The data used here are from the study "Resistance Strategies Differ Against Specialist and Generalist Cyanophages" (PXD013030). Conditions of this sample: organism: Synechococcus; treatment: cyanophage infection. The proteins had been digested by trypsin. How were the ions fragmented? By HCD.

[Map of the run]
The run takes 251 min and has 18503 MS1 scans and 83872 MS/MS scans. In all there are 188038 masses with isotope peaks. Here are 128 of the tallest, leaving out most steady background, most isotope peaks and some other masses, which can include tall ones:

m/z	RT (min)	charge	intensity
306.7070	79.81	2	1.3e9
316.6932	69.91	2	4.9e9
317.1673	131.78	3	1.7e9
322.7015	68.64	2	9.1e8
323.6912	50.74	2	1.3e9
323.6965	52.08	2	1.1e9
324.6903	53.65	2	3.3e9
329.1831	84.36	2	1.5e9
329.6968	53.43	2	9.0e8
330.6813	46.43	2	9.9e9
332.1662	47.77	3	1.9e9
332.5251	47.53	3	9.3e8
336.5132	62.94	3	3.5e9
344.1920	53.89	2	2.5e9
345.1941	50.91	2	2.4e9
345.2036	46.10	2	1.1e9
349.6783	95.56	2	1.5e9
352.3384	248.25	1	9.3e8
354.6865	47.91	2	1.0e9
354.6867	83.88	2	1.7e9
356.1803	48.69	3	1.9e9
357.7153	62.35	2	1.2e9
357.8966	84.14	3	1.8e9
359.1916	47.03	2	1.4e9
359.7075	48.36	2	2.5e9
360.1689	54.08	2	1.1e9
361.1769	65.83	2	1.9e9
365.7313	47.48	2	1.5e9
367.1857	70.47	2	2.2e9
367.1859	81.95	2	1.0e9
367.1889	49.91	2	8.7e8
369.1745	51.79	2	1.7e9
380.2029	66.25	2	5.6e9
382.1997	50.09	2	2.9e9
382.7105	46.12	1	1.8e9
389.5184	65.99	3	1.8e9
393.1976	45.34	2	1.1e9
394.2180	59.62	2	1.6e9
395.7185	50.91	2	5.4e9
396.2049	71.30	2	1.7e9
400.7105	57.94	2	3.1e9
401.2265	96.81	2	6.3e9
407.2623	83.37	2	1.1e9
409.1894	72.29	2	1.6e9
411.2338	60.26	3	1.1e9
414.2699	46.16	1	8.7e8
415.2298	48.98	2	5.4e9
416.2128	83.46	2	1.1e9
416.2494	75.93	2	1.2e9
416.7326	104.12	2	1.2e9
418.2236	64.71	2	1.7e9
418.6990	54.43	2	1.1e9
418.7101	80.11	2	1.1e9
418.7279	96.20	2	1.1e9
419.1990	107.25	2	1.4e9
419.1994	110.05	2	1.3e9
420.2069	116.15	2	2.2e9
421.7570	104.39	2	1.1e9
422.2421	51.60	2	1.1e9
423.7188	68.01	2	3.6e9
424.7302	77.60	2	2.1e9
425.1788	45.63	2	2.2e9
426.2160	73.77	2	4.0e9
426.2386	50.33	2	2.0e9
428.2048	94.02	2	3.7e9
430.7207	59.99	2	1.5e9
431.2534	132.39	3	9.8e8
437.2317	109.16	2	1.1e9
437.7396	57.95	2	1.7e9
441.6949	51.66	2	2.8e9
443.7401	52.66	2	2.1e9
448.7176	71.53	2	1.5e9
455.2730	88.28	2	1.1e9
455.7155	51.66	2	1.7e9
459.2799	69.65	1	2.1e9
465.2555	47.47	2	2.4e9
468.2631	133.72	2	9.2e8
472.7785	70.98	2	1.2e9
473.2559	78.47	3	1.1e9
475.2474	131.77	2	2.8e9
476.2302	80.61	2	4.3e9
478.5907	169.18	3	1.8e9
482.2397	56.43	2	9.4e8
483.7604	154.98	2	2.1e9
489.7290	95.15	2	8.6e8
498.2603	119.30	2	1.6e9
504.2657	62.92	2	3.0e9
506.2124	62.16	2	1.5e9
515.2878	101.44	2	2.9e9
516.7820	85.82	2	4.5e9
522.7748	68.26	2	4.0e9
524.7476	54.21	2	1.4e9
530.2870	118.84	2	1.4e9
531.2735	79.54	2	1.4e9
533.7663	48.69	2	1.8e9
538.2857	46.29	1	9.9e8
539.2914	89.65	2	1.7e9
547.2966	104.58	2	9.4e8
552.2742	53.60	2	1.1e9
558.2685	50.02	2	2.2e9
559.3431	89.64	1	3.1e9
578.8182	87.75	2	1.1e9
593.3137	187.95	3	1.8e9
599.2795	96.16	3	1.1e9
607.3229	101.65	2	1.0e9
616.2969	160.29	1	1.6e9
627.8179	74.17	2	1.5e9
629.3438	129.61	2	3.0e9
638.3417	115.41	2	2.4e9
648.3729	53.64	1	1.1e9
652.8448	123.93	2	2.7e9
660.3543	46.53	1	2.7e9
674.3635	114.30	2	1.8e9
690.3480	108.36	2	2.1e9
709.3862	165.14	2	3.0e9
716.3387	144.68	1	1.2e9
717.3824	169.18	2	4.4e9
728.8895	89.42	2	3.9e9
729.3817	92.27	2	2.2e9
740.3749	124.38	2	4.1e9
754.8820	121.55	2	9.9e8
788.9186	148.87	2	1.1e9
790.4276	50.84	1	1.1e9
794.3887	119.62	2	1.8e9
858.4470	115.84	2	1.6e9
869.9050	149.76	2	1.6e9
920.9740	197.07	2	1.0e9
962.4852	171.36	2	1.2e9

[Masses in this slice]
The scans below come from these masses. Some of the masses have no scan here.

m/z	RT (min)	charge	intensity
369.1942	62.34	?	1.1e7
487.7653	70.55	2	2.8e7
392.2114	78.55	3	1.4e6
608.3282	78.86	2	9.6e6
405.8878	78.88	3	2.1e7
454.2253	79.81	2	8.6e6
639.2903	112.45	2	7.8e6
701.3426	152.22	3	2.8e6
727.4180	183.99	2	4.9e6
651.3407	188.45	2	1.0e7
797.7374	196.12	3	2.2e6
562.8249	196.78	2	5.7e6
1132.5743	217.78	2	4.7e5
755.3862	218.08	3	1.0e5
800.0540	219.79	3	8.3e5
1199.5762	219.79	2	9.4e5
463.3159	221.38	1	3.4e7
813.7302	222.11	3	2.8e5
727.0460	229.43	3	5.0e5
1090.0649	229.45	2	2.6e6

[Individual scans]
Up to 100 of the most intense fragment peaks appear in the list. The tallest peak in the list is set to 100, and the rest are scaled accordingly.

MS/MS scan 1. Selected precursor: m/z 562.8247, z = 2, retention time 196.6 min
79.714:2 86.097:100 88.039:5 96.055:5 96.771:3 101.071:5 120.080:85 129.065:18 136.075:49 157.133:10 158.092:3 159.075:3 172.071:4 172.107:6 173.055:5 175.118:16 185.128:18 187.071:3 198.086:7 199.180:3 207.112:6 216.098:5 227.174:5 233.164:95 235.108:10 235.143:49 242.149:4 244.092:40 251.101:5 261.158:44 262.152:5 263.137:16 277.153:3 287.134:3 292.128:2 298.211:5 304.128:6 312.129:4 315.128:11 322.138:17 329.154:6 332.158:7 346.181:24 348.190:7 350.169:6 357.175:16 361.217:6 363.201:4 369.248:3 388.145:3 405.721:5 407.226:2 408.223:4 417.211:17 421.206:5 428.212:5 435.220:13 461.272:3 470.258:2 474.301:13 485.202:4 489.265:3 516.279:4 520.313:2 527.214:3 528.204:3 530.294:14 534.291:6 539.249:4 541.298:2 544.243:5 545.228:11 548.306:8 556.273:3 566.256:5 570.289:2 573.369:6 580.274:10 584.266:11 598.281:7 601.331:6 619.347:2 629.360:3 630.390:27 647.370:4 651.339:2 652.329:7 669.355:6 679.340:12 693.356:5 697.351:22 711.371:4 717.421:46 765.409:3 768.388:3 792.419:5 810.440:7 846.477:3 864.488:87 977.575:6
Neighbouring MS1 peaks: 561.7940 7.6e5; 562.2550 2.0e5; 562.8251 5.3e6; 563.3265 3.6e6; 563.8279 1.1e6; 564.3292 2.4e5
Interpreted peaks:
y1	175.12
y2	262.15
y3	361.22
y4	474.30
y5	573.37
y6	630.39
y7	717.42
y8	864.49
y9	977.58
b2	261.16
b3	408.22
y1-NH3	158.09
y8-H2O	846.48
a2	233.16
int. FS-CO	207.11
int. FS	235.11
int. FSG	292.13
int. LFS	348.19
int. GVLV	369.25
immonium L/I	86.10
immonium F	120.08
Match: FLFSGVLVSR
Confidence in the match: 99%

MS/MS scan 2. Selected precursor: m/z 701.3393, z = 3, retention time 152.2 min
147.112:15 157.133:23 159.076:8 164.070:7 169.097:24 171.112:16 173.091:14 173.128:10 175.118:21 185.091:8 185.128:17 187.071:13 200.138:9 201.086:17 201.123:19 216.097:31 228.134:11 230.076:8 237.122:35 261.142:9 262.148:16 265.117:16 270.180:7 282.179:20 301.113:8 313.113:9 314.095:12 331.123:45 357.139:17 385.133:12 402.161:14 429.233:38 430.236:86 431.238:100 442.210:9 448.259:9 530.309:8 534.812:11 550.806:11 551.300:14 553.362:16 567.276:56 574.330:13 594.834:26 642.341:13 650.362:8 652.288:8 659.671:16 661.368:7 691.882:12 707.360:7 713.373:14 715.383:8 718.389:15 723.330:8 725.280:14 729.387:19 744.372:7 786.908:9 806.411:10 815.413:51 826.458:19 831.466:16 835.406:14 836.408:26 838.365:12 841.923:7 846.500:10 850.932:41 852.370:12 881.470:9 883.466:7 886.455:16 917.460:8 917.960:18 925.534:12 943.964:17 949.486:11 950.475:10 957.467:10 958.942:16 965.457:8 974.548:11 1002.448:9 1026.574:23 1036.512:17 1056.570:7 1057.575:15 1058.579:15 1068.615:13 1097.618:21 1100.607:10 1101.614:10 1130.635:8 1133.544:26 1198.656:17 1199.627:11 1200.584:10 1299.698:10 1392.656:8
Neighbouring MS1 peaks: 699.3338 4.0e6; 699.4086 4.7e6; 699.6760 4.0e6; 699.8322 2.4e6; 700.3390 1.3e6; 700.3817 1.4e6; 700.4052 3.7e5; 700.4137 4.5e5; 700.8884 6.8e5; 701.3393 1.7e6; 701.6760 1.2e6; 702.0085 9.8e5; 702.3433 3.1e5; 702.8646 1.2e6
Interpreted peaks:
y1	147.11
y4	448.26
y5	642.34
y6	713.37
y7	826.46
y8	925.53
y9	1026.57
y10	1097.62
y11	1198.66
y12	1299.70
y12 2+	650.36
y14 2+	729.39
y15 2+	786.91
y16 2+	815.41
y17 2+	850.93
y18 2+	886.46
y19 2+	943.96
b2	216.10
b3	331.12
b4	402.16
y4-NH3	431.24
y13-H2O 2+	691.88
y16-H2O 2+	806.41
y17-H2O 2+	841.92
b3-H2O	313.11
b3-NH3	314.10
b4-NH3	385.13
int. GDG	230.08
int. NDA	301.11
Match: TNDAAGDGTTTATVLAH[Carbamidomethyl]AMVK
Confidence in the match: 85%

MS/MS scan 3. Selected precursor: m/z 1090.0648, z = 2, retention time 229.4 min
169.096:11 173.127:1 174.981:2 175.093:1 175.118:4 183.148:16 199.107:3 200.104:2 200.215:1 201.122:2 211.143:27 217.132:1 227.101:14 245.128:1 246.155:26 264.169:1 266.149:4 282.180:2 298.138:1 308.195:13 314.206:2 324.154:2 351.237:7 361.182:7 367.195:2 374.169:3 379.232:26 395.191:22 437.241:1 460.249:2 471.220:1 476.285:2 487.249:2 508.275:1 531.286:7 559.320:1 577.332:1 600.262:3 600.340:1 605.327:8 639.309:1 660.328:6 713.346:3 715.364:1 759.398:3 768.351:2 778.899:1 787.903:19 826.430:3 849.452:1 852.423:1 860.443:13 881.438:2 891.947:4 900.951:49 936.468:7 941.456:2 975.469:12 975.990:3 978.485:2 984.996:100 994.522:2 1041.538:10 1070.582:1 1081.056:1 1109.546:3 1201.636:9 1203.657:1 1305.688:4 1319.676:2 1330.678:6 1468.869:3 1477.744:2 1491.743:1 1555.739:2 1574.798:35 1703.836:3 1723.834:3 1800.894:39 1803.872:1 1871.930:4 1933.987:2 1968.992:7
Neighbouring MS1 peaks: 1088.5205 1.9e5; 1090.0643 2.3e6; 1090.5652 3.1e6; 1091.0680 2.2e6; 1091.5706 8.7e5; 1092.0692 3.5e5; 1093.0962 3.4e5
Interpreted peaks:
y1	175.12
y2	246.16
y3	361.18
y4	460.25
y5	531.29
y6	660.33
y7	759.40
y8	860.44
y9	975.47
y11	1201.64
y12	1330.68
y13	1477.74
y14	1574.80
y14 2+	787.90
y15	1703.84
y15 2+	852.42
y16	1800.89
y16 2+	900.95
y17	1871.93
y17 2+	936.47
y18	1968.99
y18 2+	985.00
y19 2+	1041.54
b2	211.14
b3	308.20
b4	379.23
b5	476.29
b6	605.33
b8	849.45
b9	978.49
b12	1319.68
b18	1933.99
y14-H2O 2+	778.90
y16-H2O 2+	891.95
y18-H2O 2+	975.99
a2	183.15
a4	351.24
a6	577.33
prec-H2O 2+	1081.06
int. PA	169.10
int. TV-CO	173.13
int. PE-CO	199.11
int. TV	201.12
int. PF-CO	217.13
int. PE	227.10
int. PF	245.13
int. PAP	266.15
int. LPA	282.18
int. APE	298.14
int. PEP	324.15
int. EPF	374.17
int. PAPE	395.19
int. PEPF	471.22
int. PFEL	487.25
int. PEPFE	600.26
int. PFELL	600.34
int. PAPEPF	639.31
int. PEPFEL	713.35
int. PFELLD	715.36
Match: PLPAPEPFELLDTVEAVDAR
Confidence in the match: 99%

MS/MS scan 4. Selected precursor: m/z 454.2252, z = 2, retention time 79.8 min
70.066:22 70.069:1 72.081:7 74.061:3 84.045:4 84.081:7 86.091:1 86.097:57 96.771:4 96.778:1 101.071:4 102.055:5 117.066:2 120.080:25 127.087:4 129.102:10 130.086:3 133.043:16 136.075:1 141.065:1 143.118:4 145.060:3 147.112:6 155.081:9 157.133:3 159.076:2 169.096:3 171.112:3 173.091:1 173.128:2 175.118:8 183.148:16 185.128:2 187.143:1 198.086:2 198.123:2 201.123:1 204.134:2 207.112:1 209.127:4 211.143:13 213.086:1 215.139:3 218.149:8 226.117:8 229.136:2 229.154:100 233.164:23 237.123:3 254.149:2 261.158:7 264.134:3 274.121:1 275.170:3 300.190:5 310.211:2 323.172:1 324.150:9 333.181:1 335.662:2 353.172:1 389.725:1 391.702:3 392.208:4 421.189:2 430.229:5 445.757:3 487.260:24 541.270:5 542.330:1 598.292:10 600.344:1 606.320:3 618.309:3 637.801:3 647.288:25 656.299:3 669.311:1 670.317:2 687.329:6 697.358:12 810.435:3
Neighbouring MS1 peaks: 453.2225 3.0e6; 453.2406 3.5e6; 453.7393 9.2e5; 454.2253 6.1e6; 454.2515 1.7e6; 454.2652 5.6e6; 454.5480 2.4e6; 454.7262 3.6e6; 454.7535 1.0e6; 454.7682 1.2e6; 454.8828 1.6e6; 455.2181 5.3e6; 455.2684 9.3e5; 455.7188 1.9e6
Interpreted peaks:
y1	175.12
y4	487.26
y5	647.29
y5 2+	324.15
b2	261.16
b3	421.19
a2	233.16
immonium P	70.07
immonium Q-NH3	84.05
immonium L/I	86.10
immonium Q	101.07
immonium F	120.08
immonium C(cam)	133.04
Match: FLC[Carbamidomethyl]PQSR
Confidence in the match: 45%

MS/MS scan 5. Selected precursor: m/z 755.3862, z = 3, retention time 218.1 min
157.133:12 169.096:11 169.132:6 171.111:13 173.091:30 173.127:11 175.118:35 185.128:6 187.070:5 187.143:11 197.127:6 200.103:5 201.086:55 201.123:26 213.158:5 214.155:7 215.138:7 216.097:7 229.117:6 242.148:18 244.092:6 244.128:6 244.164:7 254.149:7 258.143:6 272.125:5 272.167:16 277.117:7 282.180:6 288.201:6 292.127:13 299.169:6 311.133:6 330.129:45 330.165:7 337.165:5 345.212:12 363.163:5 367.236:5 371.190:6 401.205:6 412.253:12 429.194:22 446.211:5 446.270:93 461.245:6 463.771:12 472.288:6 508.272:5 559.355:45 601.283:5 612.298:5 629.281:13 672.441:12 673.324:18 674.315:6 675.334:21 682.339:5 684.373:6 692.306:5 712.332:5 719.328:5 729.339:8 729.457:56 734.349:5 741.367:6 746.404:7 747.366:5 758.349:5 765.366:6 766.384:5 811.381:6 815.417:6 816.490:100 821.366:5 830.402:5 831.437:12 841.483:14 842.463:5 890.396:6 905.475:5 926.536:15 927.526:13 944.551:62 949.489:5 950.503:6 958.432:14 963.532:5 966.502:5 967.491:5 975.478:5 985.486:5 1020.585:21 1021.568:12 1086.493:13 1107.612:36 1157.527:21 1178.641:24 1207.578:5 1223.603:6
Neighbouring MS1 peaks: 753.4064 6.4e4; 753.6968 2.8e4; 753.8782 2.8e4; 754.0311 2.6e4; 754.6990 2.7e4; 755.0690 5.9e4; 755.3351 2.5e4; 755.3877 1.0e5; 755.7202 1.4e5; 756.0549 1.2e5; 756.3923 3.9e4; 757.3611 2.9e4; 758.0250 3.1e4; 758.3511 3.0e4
Interpreted peaks:
y1	175.12
y2	288.20
y4	446.27
y5	559.36
y6	672.44
y7	729.46
y8	816.49
y9	944.55
y10	1107.61
y11	1178.64
b2	201.09
b3	330.13
b4	429.19
b6	629.28
b9	958.43
b10	1086.49
b11	1157.53
y9-H2O	926.54
y9-NH3	927.53
y9-H2O 2+	463.77
b8-H2O	811.38
a2	173.09
a6	601.28
int. VA	171.11
int. SL-CO	173.13
int. TI-CO	187.14
int. TI-H2O	197.13
int. QA	200.10
int. SL	201.12
int. TI	215.14
int. QS	216.10
int. EV	229.12
int. SGL	258.14
int. YQ	292.13
int. ESL	330.17
int. QAY	363.16
int. LEQ	371.19
Match: AEEVAESLEQAYQSGLIGTIR
Confidence in the match: 99%

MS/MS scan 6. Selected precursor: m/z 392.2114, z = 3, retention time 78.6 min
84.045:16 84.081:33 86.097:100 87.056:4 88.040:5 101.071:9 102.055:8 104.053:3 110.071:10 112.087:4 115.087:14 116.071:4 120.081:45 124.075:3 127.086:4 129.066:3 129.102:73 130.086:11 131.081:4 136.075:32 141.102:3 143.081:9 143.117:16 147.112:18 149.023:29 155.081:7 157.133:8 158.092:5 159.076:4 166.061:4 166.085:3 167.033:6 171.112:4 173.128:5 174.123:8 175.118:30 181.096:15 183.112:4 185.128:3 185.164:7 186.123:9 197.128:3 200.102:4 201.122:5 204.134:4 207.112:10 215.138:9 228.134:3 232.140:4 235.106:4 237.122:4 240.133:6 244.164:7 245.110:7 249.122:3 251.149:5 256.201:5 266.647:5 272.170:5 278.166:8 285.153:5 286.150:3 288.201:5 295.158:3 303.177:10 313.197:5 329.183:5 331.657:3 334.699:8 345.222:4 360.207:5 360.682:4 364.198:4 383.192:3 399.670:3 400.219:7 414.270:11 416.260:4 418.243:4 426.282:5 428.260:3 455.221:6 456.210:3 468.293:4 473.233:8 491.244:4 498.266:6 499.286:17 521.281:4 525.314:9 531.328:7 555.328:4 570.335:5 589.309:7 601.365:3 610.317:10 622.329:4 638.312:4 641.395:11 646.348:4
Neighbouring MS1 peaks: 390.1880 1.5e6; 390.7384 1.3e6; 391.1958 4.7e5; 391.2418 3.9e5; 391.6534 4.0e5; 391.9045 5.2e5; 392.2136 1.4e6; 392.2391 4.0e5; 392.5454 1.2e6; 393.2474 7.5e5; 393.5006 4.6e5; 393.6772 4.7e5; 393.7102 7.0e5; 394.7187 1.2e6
Interpreted peaks:
y1	175.12
y2	288.20
y4 2+	266.65
y5	589.31
y5 2+	295.16
b4	473.23
b4 2+	237.12
y1-NH3	158.09
y4-CH4SO	468.29
y5-CH4SO	525.31
b2-H2O	240.13
b4-H2O	455.22
b4-NH3	456.21
immonium E-H2O	84.05
immonium K-NH3	84.08
immonium L/I	86.10
immonium N	87.06
immonium E	102.06
immonium M	104.05
immonium R-NH3	112.09
Match: KENTLGPM[Oxidation]LR
Confidence in the match: 95%

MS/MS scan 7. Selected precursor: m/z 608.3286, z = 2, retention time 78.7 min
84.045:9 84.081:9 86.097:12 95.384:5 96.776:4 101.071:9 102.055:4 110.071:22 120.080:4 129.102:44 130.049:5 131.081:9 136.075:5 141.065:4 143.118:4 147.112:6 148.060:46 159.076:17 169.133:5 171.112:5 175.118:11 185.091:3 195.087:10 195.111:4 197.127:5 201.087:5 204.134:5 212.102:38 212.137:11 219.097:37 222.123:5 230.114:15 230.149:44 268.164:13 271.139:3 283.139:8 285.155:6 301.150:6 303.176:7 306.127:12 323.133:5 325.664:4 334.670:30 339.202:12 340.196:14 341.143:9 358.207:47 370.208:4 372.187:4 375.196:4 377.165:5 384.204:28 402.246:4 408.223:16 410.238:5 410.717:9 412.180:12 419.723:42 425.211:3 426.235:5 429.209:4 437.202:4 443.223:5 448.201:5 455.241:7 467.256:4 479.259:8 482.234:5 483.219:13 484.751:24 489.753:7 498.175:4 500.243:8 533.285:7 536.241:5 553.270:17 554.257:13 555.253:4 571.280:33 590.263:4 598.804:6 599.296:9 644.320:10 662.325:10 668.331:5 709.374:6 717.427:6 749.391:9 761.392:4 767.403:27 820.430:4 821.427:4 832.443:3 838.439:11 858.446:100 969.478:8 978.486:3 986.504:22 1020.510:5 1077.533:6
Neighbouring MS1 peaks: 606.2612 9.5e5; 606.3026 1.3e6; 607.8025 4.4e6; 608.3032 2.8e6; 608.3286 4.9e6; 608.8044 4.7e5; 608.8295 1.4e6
Interpreted peaks:
y1	175.12
y3	303.18
y4	402.25
y5	533.29
y6	662.33
y7	761.39
y8	858.45
y9	986.50
b2	230.15
b3	358.21
y6-H2O	644.32
y9-NH3	969.48
y9-H2O 2+	484.75
b2-H2O	212.14
b3-H2O	340.20
immonium E-H2O	84.05
immonium K-NH3	84.08
immonium Q	101.07
immonium E	102.06
Match: TKQPVEMVAGR
Confidence in the match: 99%

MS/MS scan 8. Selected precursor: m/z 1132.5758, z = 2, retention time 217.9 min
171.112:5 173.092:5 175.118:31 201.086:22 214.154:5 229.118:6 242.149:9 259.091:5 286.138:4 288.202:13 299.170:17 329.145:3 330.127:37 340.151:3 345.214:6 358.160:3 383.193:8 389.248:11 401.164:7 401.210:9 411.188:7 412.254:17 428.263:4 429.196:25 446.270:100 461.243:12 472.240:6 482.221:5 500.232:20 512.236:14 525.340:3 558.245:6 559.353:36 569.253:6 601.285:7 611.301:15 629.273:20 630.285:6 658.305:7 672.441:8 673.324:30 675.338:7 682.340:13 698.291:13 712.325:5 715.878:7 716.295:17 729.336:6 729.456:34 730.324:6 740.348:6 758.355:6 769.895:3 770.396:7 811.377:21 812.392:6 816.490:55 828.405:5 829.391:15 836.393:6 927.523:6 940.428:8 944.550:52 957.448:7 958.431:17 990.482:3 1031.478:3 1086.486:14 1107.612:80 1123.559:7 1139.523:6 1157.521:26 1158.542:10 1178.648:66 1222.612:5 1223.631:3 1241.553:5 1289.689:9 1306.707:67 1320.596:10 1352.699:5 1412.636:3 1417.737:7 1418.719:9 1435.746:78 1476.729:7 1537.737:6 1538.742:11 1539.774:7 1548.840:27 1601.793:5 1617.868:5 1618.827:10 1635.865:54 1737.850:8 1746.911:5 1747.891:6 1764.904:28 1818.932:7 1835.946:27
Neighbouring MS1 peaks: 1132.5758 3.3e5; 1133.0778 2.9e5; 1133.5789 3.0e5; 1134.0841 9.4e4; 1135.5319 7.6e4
Same neutral mass as scan 5, in a different charge state and at about the same time. The peaks in common include that scan's y4, y5, y6, y7, y8, y9, y10 and y11.
Interpreted peaks:
y1	175.12
y2	288.20
y3	389.25
y4	446.27
y5	559.35
y6	672.44
y7	729.46
y8	816.49
y9	944.55
y10	1107.61
y11	1178.65
y12	1306.71
y13	1435.75
y14	1548.84
y15	1635.87
y16	1764.90
y17	1835.95
b2	201.09
b3	330.13
b4	429.20
b5	500.23
b6	629.27
b8	829.39
b9	958.43
b10	1086.49
b11	1157.52
b12	1320.60
y4-H2O	428.26
y9-NH3	927.52
y12-NH3	1289.69
y13-H2O	1417.74
y13-NH3	1418.72
y15-NH3	1618.83
y16-NH3	1747.89
b4-H2O	411.19
b5-H2O	482.22
b7-H2O	698.29
b8-H2O	811.38
b9-H2O	940.43
b11-H2O	1139.52
a2	173.09
a5	472.24
prec-H2O 2+	1123.56
int. VA	171.11
int. EV	229.12
int. EE	259.09
int. EQA	329.15
int. EEV-H2O	340.15
int. EEV	358.16
Match: AEEVAESLEQAYQSGLIGTIR
Confidence in the match: 99%

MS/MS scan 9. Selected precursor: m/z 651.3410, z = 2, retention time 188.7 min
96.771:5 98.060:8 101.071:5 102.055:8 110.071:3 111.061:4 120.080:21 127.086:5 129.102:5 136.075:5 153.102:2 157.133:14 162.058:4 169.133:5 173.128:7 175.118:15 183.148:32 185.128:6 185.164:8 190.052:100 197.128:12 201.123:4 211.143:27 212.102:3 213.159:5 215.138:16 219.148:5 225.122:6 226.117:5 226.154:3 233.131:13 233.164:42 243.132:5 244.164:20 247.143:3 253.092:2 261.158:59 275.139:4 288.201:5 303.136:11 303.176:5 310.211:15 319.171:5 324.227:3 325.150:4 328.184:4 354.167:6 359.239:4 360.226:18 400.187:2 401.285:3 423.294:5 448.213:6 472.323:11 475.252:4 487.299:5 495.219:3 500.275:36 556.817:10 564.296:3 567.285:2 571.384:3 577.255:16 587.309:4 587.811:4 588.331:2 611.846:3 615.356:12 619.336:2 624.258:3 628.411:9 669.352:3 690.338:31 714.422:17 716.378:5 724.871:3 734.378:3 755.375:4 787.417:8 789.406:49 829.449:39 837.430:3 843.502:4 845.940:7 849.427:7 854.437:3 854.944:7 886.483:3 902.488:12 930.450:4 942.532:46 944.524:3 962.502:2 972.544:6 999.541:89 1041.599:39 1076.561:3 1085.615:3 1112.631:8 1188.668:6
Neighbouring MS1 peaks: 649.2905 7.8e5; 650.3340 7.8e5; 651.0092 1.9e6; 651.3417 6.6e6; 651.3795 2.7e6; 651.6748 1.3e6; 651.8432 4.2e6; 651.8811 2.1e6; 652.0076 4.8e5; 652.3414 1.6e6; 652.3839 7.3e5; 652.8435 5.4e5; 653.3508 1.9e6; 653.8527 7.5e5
Interpreted peaks:
y1	175.12
y3	319.17
y4	448.21
y5	577.26
y6	690.34
y7	789.41
y8	902.49
y9	999.54
y9 2+	500.28
y10	1112.63
y10 2+	556.82
b1	190.05
b2	303.14
b3	400.19
a1	162.06
a2	275.14
prec-CH4SO 2+	619.34
int. PIV	310.21
int. IPI	324.23
int. IPIV	423.29
immonium E	102.06
Match: [Acetyl]-M[Oxidation]IPIVIEESGR
Confidence in the match: 99%

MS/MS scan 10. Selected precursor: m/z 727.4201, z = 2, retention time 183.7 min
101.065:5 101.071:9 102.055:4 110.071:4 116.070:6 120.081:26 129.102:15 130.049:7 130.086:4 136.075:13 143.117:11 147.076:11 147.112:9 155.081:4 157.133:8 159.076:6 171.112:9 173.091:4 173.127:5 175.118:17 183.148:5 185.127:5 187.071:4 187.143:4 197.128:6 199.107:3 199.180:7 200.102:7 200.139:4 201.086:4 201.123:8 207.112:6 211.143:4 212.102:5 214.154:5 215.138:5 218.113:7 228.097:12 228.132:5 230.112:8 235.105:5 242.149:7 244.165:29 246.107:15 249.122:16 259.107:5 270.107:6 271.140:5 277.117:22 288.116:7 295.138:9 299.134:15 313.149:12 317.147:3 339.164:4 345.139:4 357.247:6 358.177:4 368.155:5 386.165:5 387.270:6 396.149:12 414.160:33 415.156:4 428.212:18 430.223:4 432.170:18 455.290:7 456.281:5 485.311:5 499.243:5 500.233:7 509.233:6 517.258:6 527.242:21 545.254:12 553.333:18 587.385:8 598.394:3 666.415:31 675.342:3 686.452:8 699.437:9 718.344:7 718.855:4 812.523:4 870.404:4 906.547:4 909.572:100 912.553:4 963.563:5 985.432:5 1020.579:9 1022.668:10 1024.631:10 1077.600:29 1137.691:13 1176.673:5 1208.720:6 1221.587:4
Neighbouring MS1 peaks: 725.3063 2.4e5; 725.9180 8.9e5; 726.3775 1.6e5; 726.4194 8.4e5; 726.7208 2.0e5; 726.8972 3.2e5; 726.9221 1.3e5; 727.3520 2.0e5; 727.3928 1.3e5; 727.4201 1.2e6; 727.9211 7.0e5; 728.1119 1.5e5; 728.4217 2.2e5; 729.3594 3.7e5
Interpreted peaks:
y1	147.11
y2	244.17
y3	357.25
y4	485.31
y5	598.39
y6	699.44
y7	812.52
y8	909.57
y8 2+	455.29
y9	1022.67
y10	1137.69
y11	1208.72
b3	246.11
b4	317.15
b5	432.17
b6	545.25
y1-H2O	129.10
y1-NH3	130.09
b3-H2O	228.10
b4-H2O	299.13
b5-H2O	414.16
b6-H2O	527.24
a3	218.11
a6	517.26
int. GTA-H2O	212.10
int. GTA	230.11
int. TAD-H2O	270.11
int. TAD	288.12
int. GTAD	345.14
int. ITLQ	456.28
int. PITLQ	553.33
int. PITLQI	666.42
immonium Q	101.07
Match: SGTADLPITLQIPK
Confidence in the match: 90%

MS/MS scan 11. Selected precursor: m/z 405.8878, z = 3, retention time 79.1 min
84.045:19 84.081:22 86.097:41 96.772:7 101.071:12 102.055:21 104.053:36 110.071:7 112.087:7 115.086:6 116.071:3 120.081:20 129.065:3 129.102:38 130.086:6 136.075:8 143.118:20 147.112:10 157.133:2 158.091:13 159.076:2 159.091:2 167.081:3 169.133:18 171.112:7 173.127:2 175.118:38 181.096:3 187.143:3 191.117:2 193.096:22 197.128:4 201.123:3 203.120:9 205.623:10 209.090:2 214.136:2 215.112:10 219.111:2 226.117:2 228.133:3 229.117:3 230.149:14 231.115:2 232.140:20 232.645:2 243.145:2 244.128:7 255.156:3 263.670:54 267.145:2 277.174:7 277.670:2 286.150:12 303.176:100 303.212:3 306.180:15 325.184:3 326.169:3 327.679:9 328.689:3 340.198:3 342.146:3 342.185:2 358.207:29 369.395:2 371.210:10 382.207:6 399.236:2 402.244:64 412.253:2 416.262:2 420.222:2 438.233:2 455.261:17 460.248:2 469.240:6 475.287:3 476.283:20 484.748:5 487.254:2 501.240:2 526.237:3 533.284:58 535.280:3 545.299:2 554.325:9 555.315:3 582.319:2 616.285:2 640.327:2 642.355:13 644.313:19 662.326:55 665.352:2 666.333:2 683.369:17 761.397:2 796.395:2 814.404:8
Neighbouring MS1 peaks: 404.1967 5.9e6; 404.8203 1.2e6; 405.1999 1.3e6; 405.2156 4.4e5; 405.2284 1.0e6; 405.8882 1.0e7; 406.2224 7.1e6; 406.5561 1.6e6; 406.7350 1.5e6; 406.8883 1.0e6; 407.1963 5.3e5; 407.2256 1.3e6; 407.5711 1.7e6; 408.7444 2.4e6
Same neutral mass as scan 7, at another charge and at about the same time. The peaks in common include scan 7's b2, b3, y1, y3, y4, y5, y6 and y7.
Interpreted peaks:
y1	175.12
y2	232.14
y3	303.18
y4	402.24
y5	533.28
y5 2+	267.15
y6	662.33
y7	761.40
b2	230.15
b3	358.21
b4	455.26
b4 2+	228.13
b5	554.33
b5 2+	277.67
b6	683.37
b6 2+	342.19
b7	814.40
y1-NH3	158.09
y2-NH3	215.11
y3-NH3	286.15
y6-H2O	644.31
y9-H2O 2+	484.75
b3-H2O	340.20
b4-NH3	438.23
b6-H2O	665.35
b7-H2O	796.40
int. AG	129.07
int. VA-CO	143.12
int. PV-CO	169.13
int. VA	171.11
int. PV	197.13
int. VE-CO	201.12
int. MV-CO	203.12
int. QP	226.12
int. VE	229.12
int. MV	231.12
int. QPV	325.18
int. PVE	326.17
immonium E-H2O	84.05
immonium K-NH3	84.08
immonium Q	101.07
immonium E	102.06
immonium M	104.05
immonium R-NH3	112.09
Match: TKQPVEMVAGR
Confidence in the match: 99%

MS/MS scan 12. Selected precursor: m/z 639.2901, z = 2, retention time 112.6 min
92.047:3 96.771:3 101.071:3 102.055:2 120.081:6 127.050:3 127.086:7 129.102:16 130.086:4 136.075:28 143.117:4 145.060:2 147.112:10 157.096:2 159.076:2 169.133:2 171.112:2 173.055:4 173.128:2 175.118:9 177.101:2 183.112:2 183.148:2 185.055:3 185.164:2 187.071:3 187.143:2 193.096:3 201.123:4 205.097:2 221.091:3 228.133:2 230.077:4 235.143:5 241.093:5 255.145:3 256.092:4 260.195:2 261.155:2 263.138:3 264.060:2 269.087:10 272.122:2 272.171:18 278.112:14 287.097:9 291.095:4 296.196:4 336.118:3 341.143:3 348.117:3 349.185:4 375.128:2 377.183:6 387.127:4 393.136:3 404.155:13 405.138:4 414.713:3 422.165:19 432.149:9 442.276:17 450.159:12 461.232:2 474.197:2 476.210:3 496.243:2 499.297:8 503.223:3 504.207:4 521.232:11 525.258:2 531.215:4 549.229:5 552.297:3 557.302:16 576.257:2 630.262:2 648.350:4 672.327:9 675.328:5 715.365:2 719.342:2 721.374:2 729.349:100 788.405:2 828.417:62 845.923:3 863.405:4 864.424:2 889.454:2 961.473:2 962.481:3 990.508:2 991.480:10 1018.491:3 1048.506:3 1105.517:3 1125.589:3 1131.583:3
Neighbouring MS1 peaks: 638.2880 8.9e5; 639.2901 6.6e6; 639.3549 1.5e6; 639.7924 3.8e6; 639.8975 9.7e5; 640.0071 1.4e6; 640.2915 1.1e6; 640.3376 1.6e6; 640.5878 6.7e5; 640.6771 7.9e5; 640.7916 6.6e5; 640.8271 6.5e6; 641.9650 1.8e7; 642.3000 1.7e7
Interpreted peaks:
y1	175.12
y2	272.17
y4	442.28
y5	557.30
y6	672.33
y7	729.35
y8	828.42
y8 2+	414.71
y9	991.48
y9 2+	496.24
y10	1048.51
y11	1105.52
b2	173.06
b3	230.08
b4	287.10
b5	450.16
b6	549.23
y2-NH3	255.15
b4-H2O	269.09
b5-H2O	432.15
b6-H2O	531.22
a2	145.06
a5	422.17
a6	521.23
int. VG-CO	129.10
int. GL-CO	143.12
int. VG	157.10
int. GL	171.11
int. GY-CO	193.10
int. GY	221.09
int. YV-CO	235.14
int. YV	263.14
int. VGD	272.12
int. GGY	278.11
int. GGYV	377.18
int. DGGY	393.14
immonium Y	136.08
Match: GDGGYVGDDGLPR
Confidence in the match: 99%

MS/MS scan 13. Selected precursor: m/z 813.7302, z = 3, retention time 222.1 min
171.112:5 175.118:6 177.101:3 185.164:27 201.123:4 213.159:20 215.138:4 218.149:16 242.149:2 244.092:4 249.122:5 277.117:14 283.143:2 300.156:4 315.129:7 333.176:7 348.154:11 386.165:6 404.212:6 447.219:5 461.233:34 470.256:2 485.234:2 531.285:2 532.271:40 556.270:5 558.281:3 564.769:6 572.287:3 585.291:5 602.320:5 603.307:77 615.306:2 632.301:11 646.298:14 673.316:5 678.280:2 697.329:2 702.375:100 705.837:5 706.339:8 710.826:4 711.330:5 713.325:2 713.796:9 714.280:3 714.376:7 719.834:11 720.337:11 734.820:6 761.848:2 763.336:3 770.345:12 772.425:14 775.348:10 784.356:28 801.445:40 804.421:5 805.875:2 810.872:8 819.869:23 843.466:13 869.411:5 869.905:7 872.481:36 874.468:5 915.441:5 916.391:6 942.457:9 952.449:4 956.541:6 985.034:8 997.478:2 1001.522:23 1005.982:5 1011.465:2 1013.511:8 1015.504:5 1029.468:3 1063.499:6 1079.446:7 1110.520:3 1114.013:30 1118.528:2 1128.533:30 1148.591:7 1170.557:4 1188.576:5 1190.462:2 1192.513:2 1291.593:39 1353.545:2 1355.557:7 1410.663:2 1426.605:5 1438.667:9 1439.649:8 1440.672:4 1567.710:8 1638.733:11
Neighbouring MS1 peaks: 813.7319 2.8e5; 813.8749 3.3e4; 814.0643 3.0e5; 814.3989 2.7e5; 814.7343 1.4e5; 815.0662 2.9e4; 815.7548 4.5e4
Interpreted peaks:
y2	218.15
y3	333.18
y4	404.21
y5	461.23
y6	532.27
y7	603.31
y8	702.38
y9	801.45
y10	872.48
y11	1001.52
y12	1148.59
y19 2+	1005.98
y20 2+	1063.50
y21 2+	1114.01
y22 2+	1170.56
b2	213.16
b6	714.38
b9	1013.51
b10	1128.53
b10 2+	564.77
b11	1291.59
b11 2+	646.30
b12	1438.67
b12 2+	719.83
b13	1567.71
b13 2+	784.36
b14	1638.73
b14 2+	819.87
b15 2+	869.41
y2-NH3	201.12
y7-H2O	585.29
y16-H2O 2+	805.88
b10-H2O	1110.52
b12-H2O 2+	710.83
b13-H2O 2+	775.35
b14-H2O 2+	810.87
a2	185.16
a12	1410.66
int. AV	171.11
int. LT	215.14
int. VAA	242.15
int. GAD	244.09
int. FE-CO	249.12
int. FE	277.12
int. EAV	300.16
int. AGAD	315.13
int. FEA	348.15
int. FEAV	447.22
b12-H2O 2+ isotope	711.33
b12 2+ isotope	720.34
b15 2+ isotope	869.91
Match: VLTDERPMADYFEAVVAAGADAK
Confidence in the match: 99%

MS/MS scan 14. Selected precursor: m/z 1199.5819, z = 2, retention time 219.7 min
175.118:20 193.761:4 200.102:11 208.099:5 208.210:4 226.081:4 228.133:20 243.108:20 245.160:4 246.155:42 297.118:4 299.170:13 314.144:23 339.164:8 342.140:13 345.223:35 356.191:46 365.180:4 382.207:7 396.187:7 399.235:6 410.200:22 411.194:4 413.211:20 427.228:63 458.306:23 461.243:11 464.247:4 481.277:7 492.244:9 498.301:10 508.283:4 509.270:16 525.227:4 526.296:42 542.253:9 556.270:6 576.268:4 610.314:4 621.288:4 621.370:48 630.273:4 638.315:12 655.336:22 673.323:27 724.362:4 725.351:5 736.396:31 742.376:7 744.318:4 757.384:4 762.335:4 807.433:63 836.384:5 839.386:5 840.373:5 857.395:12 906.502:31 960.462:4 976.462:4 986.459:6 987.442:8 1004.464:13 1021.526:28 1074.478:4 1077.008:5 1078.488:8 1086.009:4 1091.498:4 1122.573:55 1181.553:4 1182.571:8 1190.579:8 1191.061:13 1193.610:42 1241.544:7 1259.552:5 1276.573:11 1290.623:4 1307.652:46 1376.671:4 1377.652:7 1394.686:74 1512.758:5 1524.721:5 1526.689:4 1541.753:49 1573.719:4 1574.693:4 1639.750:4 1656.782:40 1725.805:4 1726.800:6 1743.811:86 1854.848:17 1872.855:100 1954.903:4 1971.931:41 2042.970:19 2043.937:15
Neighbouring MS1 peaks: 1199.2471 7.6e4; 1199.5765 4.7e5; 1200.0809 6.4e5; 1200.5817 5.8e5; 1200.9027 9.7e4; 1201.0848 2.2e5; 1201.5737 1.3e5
Interpreted peaks:
y1	175.12
y2	246.16
y3	345.22
y4	458.31
y5	621.37
y6	736.40
y7	807.43
y8	906.50
y9	1021.53
y10	1122.57
y11	1193.61
y12	1307.65
y13	1394.69
y14	1541.75
y15	1656.78
y16	1743.81
y17	1872.86
y18	1971.93
y18 2+	986.46
y19	2042.97
y20 2+	1086.01
b2	228.13
b3	356.19
b4	427.23
b5	526.30
b6	655.34
b7	742.38
b8	857.40
b9	1004.46
b10	1091.50
b12	1276.57
y12-NH3	1290.62
y13-H2O	1376.67
y14-NH3	1524.72
y15-NH3	1639.75
y16-H2O	1725.81
y16-NH3	1726.80
y17-H2O	1854.85
y18-NH3	1954.90
y20-H2O 2+	1077.01
b3-NH3	339.16
b4-NH3	410.20
b5-H2O	508.28
b5-NH3	509.27
b6-NH3	638.32
b7-H2O	724.36
b8-H2O	839.39
b8-NH3	840.37
b9-NH3	987.44
b10-NH3	1074.48
b12-NH3	1259.55
b15-H2O	1573.72
b15-NH3	1574.69
a4	399.24
a5	498.30
prec-H2O 2+	1190.58
prec-NH3 2+	1191.06
int. QA	200.10
int. NQ	243.11
int. QAV	299.17
int. NQA	314.14
int. NQAV	413.21
Match: LNQAVESDFSNATDVADYLVAR
Confidence in the match: 98%

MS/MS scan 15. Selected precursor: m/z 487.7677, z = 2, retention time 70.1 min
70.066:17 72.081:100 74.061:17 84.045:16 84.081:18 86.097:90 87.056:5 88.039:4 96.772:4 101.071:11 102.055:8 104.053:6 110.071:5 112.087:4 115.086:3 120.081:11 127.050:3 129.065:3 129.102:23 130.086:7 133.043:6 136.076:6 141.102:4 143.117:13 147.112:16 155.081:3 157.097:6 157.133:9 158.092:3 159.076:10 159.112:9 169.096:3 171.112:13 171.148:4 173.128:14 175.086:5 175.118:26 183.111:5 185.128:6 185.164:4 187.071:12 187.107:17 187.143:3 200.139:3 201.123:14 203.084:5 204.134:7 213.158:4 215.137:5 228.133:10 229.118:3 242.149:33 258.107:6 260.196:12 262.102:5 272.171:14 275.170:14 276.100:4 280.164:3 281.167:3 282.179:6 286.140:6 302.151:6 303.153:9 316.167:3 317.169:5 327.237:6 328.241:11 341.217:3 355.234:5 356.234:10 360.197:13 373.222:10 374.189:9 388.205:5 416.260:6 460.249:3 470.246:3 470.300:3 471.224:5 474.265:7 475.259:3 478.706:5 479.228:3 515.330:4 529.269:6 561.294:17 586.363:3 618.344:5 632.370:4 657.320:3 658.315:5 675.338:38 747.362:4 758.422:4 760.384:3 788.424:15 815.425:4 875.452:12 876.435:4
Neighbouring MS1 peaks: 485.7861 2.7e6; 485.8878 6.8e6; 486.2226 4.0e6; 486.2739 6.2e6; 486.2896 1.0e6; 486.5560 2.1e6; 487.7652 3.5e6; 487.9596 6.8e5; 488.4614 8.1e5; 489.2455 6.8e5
Interpreted peaks:
y1	175.12
y3	373.22
y4	474.27
y5	561.29
y6	675.34
y7	788.42
y8	875.45
b2	187.11
y1-NH3	158.09
y6-H2O	657.32
y6-NH3	658.32
b2-H2O	169.10
b3-H2O	282.18
a2	159.11
int. STP	286.14
immonium P	70.07
immonium V	72.08
immonium T	74.06
immonium L/I	86.10
immonium N	87.06
immonium R-NH3	112.09
Match: VSINSTPTR
Confidence in the match: 99%

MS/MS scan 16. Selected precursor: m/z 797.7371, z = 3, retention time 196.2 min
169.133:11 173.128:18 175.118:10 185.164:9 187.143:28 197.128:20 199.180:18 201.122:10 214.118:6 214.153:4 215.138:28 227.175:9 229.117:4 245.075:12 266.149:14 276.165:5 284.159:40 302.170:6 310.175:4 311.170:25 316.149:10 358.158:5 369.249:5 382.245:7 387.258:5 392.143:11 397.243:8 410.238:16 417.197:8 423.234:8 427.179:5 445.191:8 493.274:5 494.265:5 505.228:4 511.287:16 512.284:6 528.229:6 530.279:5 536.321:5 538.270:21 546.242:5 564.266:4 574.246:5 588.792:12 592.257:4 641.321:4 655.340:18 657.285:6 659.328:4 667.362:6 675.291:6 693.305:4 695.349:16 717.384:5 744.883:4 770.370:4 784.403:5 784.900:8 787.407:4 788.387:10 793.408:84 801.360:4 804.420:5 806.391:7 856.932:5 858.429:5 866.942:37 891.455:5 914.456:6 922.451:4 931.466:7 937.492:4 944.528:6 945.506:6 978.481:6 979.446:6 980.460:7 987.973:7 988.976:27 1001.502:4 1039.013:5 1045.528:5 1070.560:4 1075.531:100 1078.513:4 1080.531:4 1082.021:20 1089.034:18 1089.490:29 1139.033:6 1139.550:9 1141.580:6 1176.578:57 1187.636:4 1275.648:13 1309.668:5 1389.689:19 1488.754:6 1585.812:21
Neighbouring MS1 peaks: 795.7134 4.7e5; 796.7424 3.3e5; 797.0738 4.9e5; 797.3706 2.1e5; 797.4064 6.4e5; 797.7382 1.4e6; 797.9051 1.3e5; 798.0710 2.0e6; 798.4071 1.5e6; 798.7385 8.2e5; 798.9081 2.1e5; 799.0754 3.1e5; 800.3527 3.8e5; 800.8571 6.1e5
Interpreted peaks:
y1	175.12
y2	276.17
y3	423.23
y4	536.32
y5	667.36
y6	804.42
y7	891.46
y8	978.48
y9	1075.53
y9 2+	538.27
y10	1176.58
y10 2+	588.79
y11	1275.65
y12	1389.69
y12 2+	695.35
y13	1488.75
y13 2+	744.88
y14	1585.81
y14 2+	793.41
y15 2+	866.94
y16 2+	931.47
y17 2+	988.98
y18 2+	1045.53
y19 2+	1089.03
y20 2+	1139.55
b2	215.14
b3	302.17
b5	530.28
b6	659.33
b7	806.39
y14-H2O 2+	784.40
y14-NH3 2+	784.90
y15-NH3 2+	858.43
y16-H2O 2+	922.45
y17-NH3 2+	980.46
y19-NH3 2+	1080.53
b2-H2O	197.13
b3-H2O	284.16
b4-H2O	397.24
b7-H2O	788.39
a2	187.14
int. SI-CO	173.13
int. SI	201.12
int. VN	214.12
int. ID	229.12
int. DE	245.08
int. PVN	311.17
int. SID	316.15
int. IDE	358.16
int. DEF	392.14
int. PVNV	410.24
int. TSID	417.20
int. SIDE	445.19
int. IDEF	505.23
int. PVNVT	511.29
Match: ITSIDEFPVNVTPSSHMLFTR
Confidence in the match: 99%

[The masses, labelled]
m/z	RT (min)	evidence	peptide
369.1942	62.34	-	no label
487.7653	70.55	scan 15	VSINSTPTR
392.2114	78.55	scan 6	KENTLGPM[Oxidation]LR
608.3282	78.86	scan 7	TKQPVEMVAGR
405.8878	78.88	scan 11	TKQPVEMVAGR
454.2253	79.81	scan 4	FLC[Carbamidomethyl]PQSR (only a guess)
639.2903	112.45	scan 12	GDGGYVGDDGLPR
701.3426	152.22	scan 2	TNDAAGDGTTTATVLAH[Carbamidomethyl]AMVK
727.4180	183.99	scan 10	SGTADLPITLQIPK
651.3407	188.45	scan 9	[Acetyl]-M[Oxidation]IPIVIEESGR
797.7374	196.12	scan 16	ITSIDEFPVNVTPSSHMLFTR
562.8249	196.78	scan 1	FLFSGVLVSR
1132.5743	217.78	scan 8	AEEVAESLEQAYQSGLIGTIR
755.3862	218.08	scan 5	AEEVAESLEQAYQSGLIGTIR
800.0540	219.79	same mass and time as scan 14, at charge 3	LNQAVESDFSNATDVADYLVAR
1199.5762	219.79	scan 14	LNQAVESDFSNATDVADYLVAR
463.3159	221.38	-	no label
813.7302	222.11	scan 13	VLTDERPMADYFEAVVAAGADAK
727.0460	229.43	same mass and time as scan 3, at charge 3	PLPAPEPFELLDTVEAVDAR
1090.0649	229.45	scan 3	PLPAPEPFELLDTVEAVDAR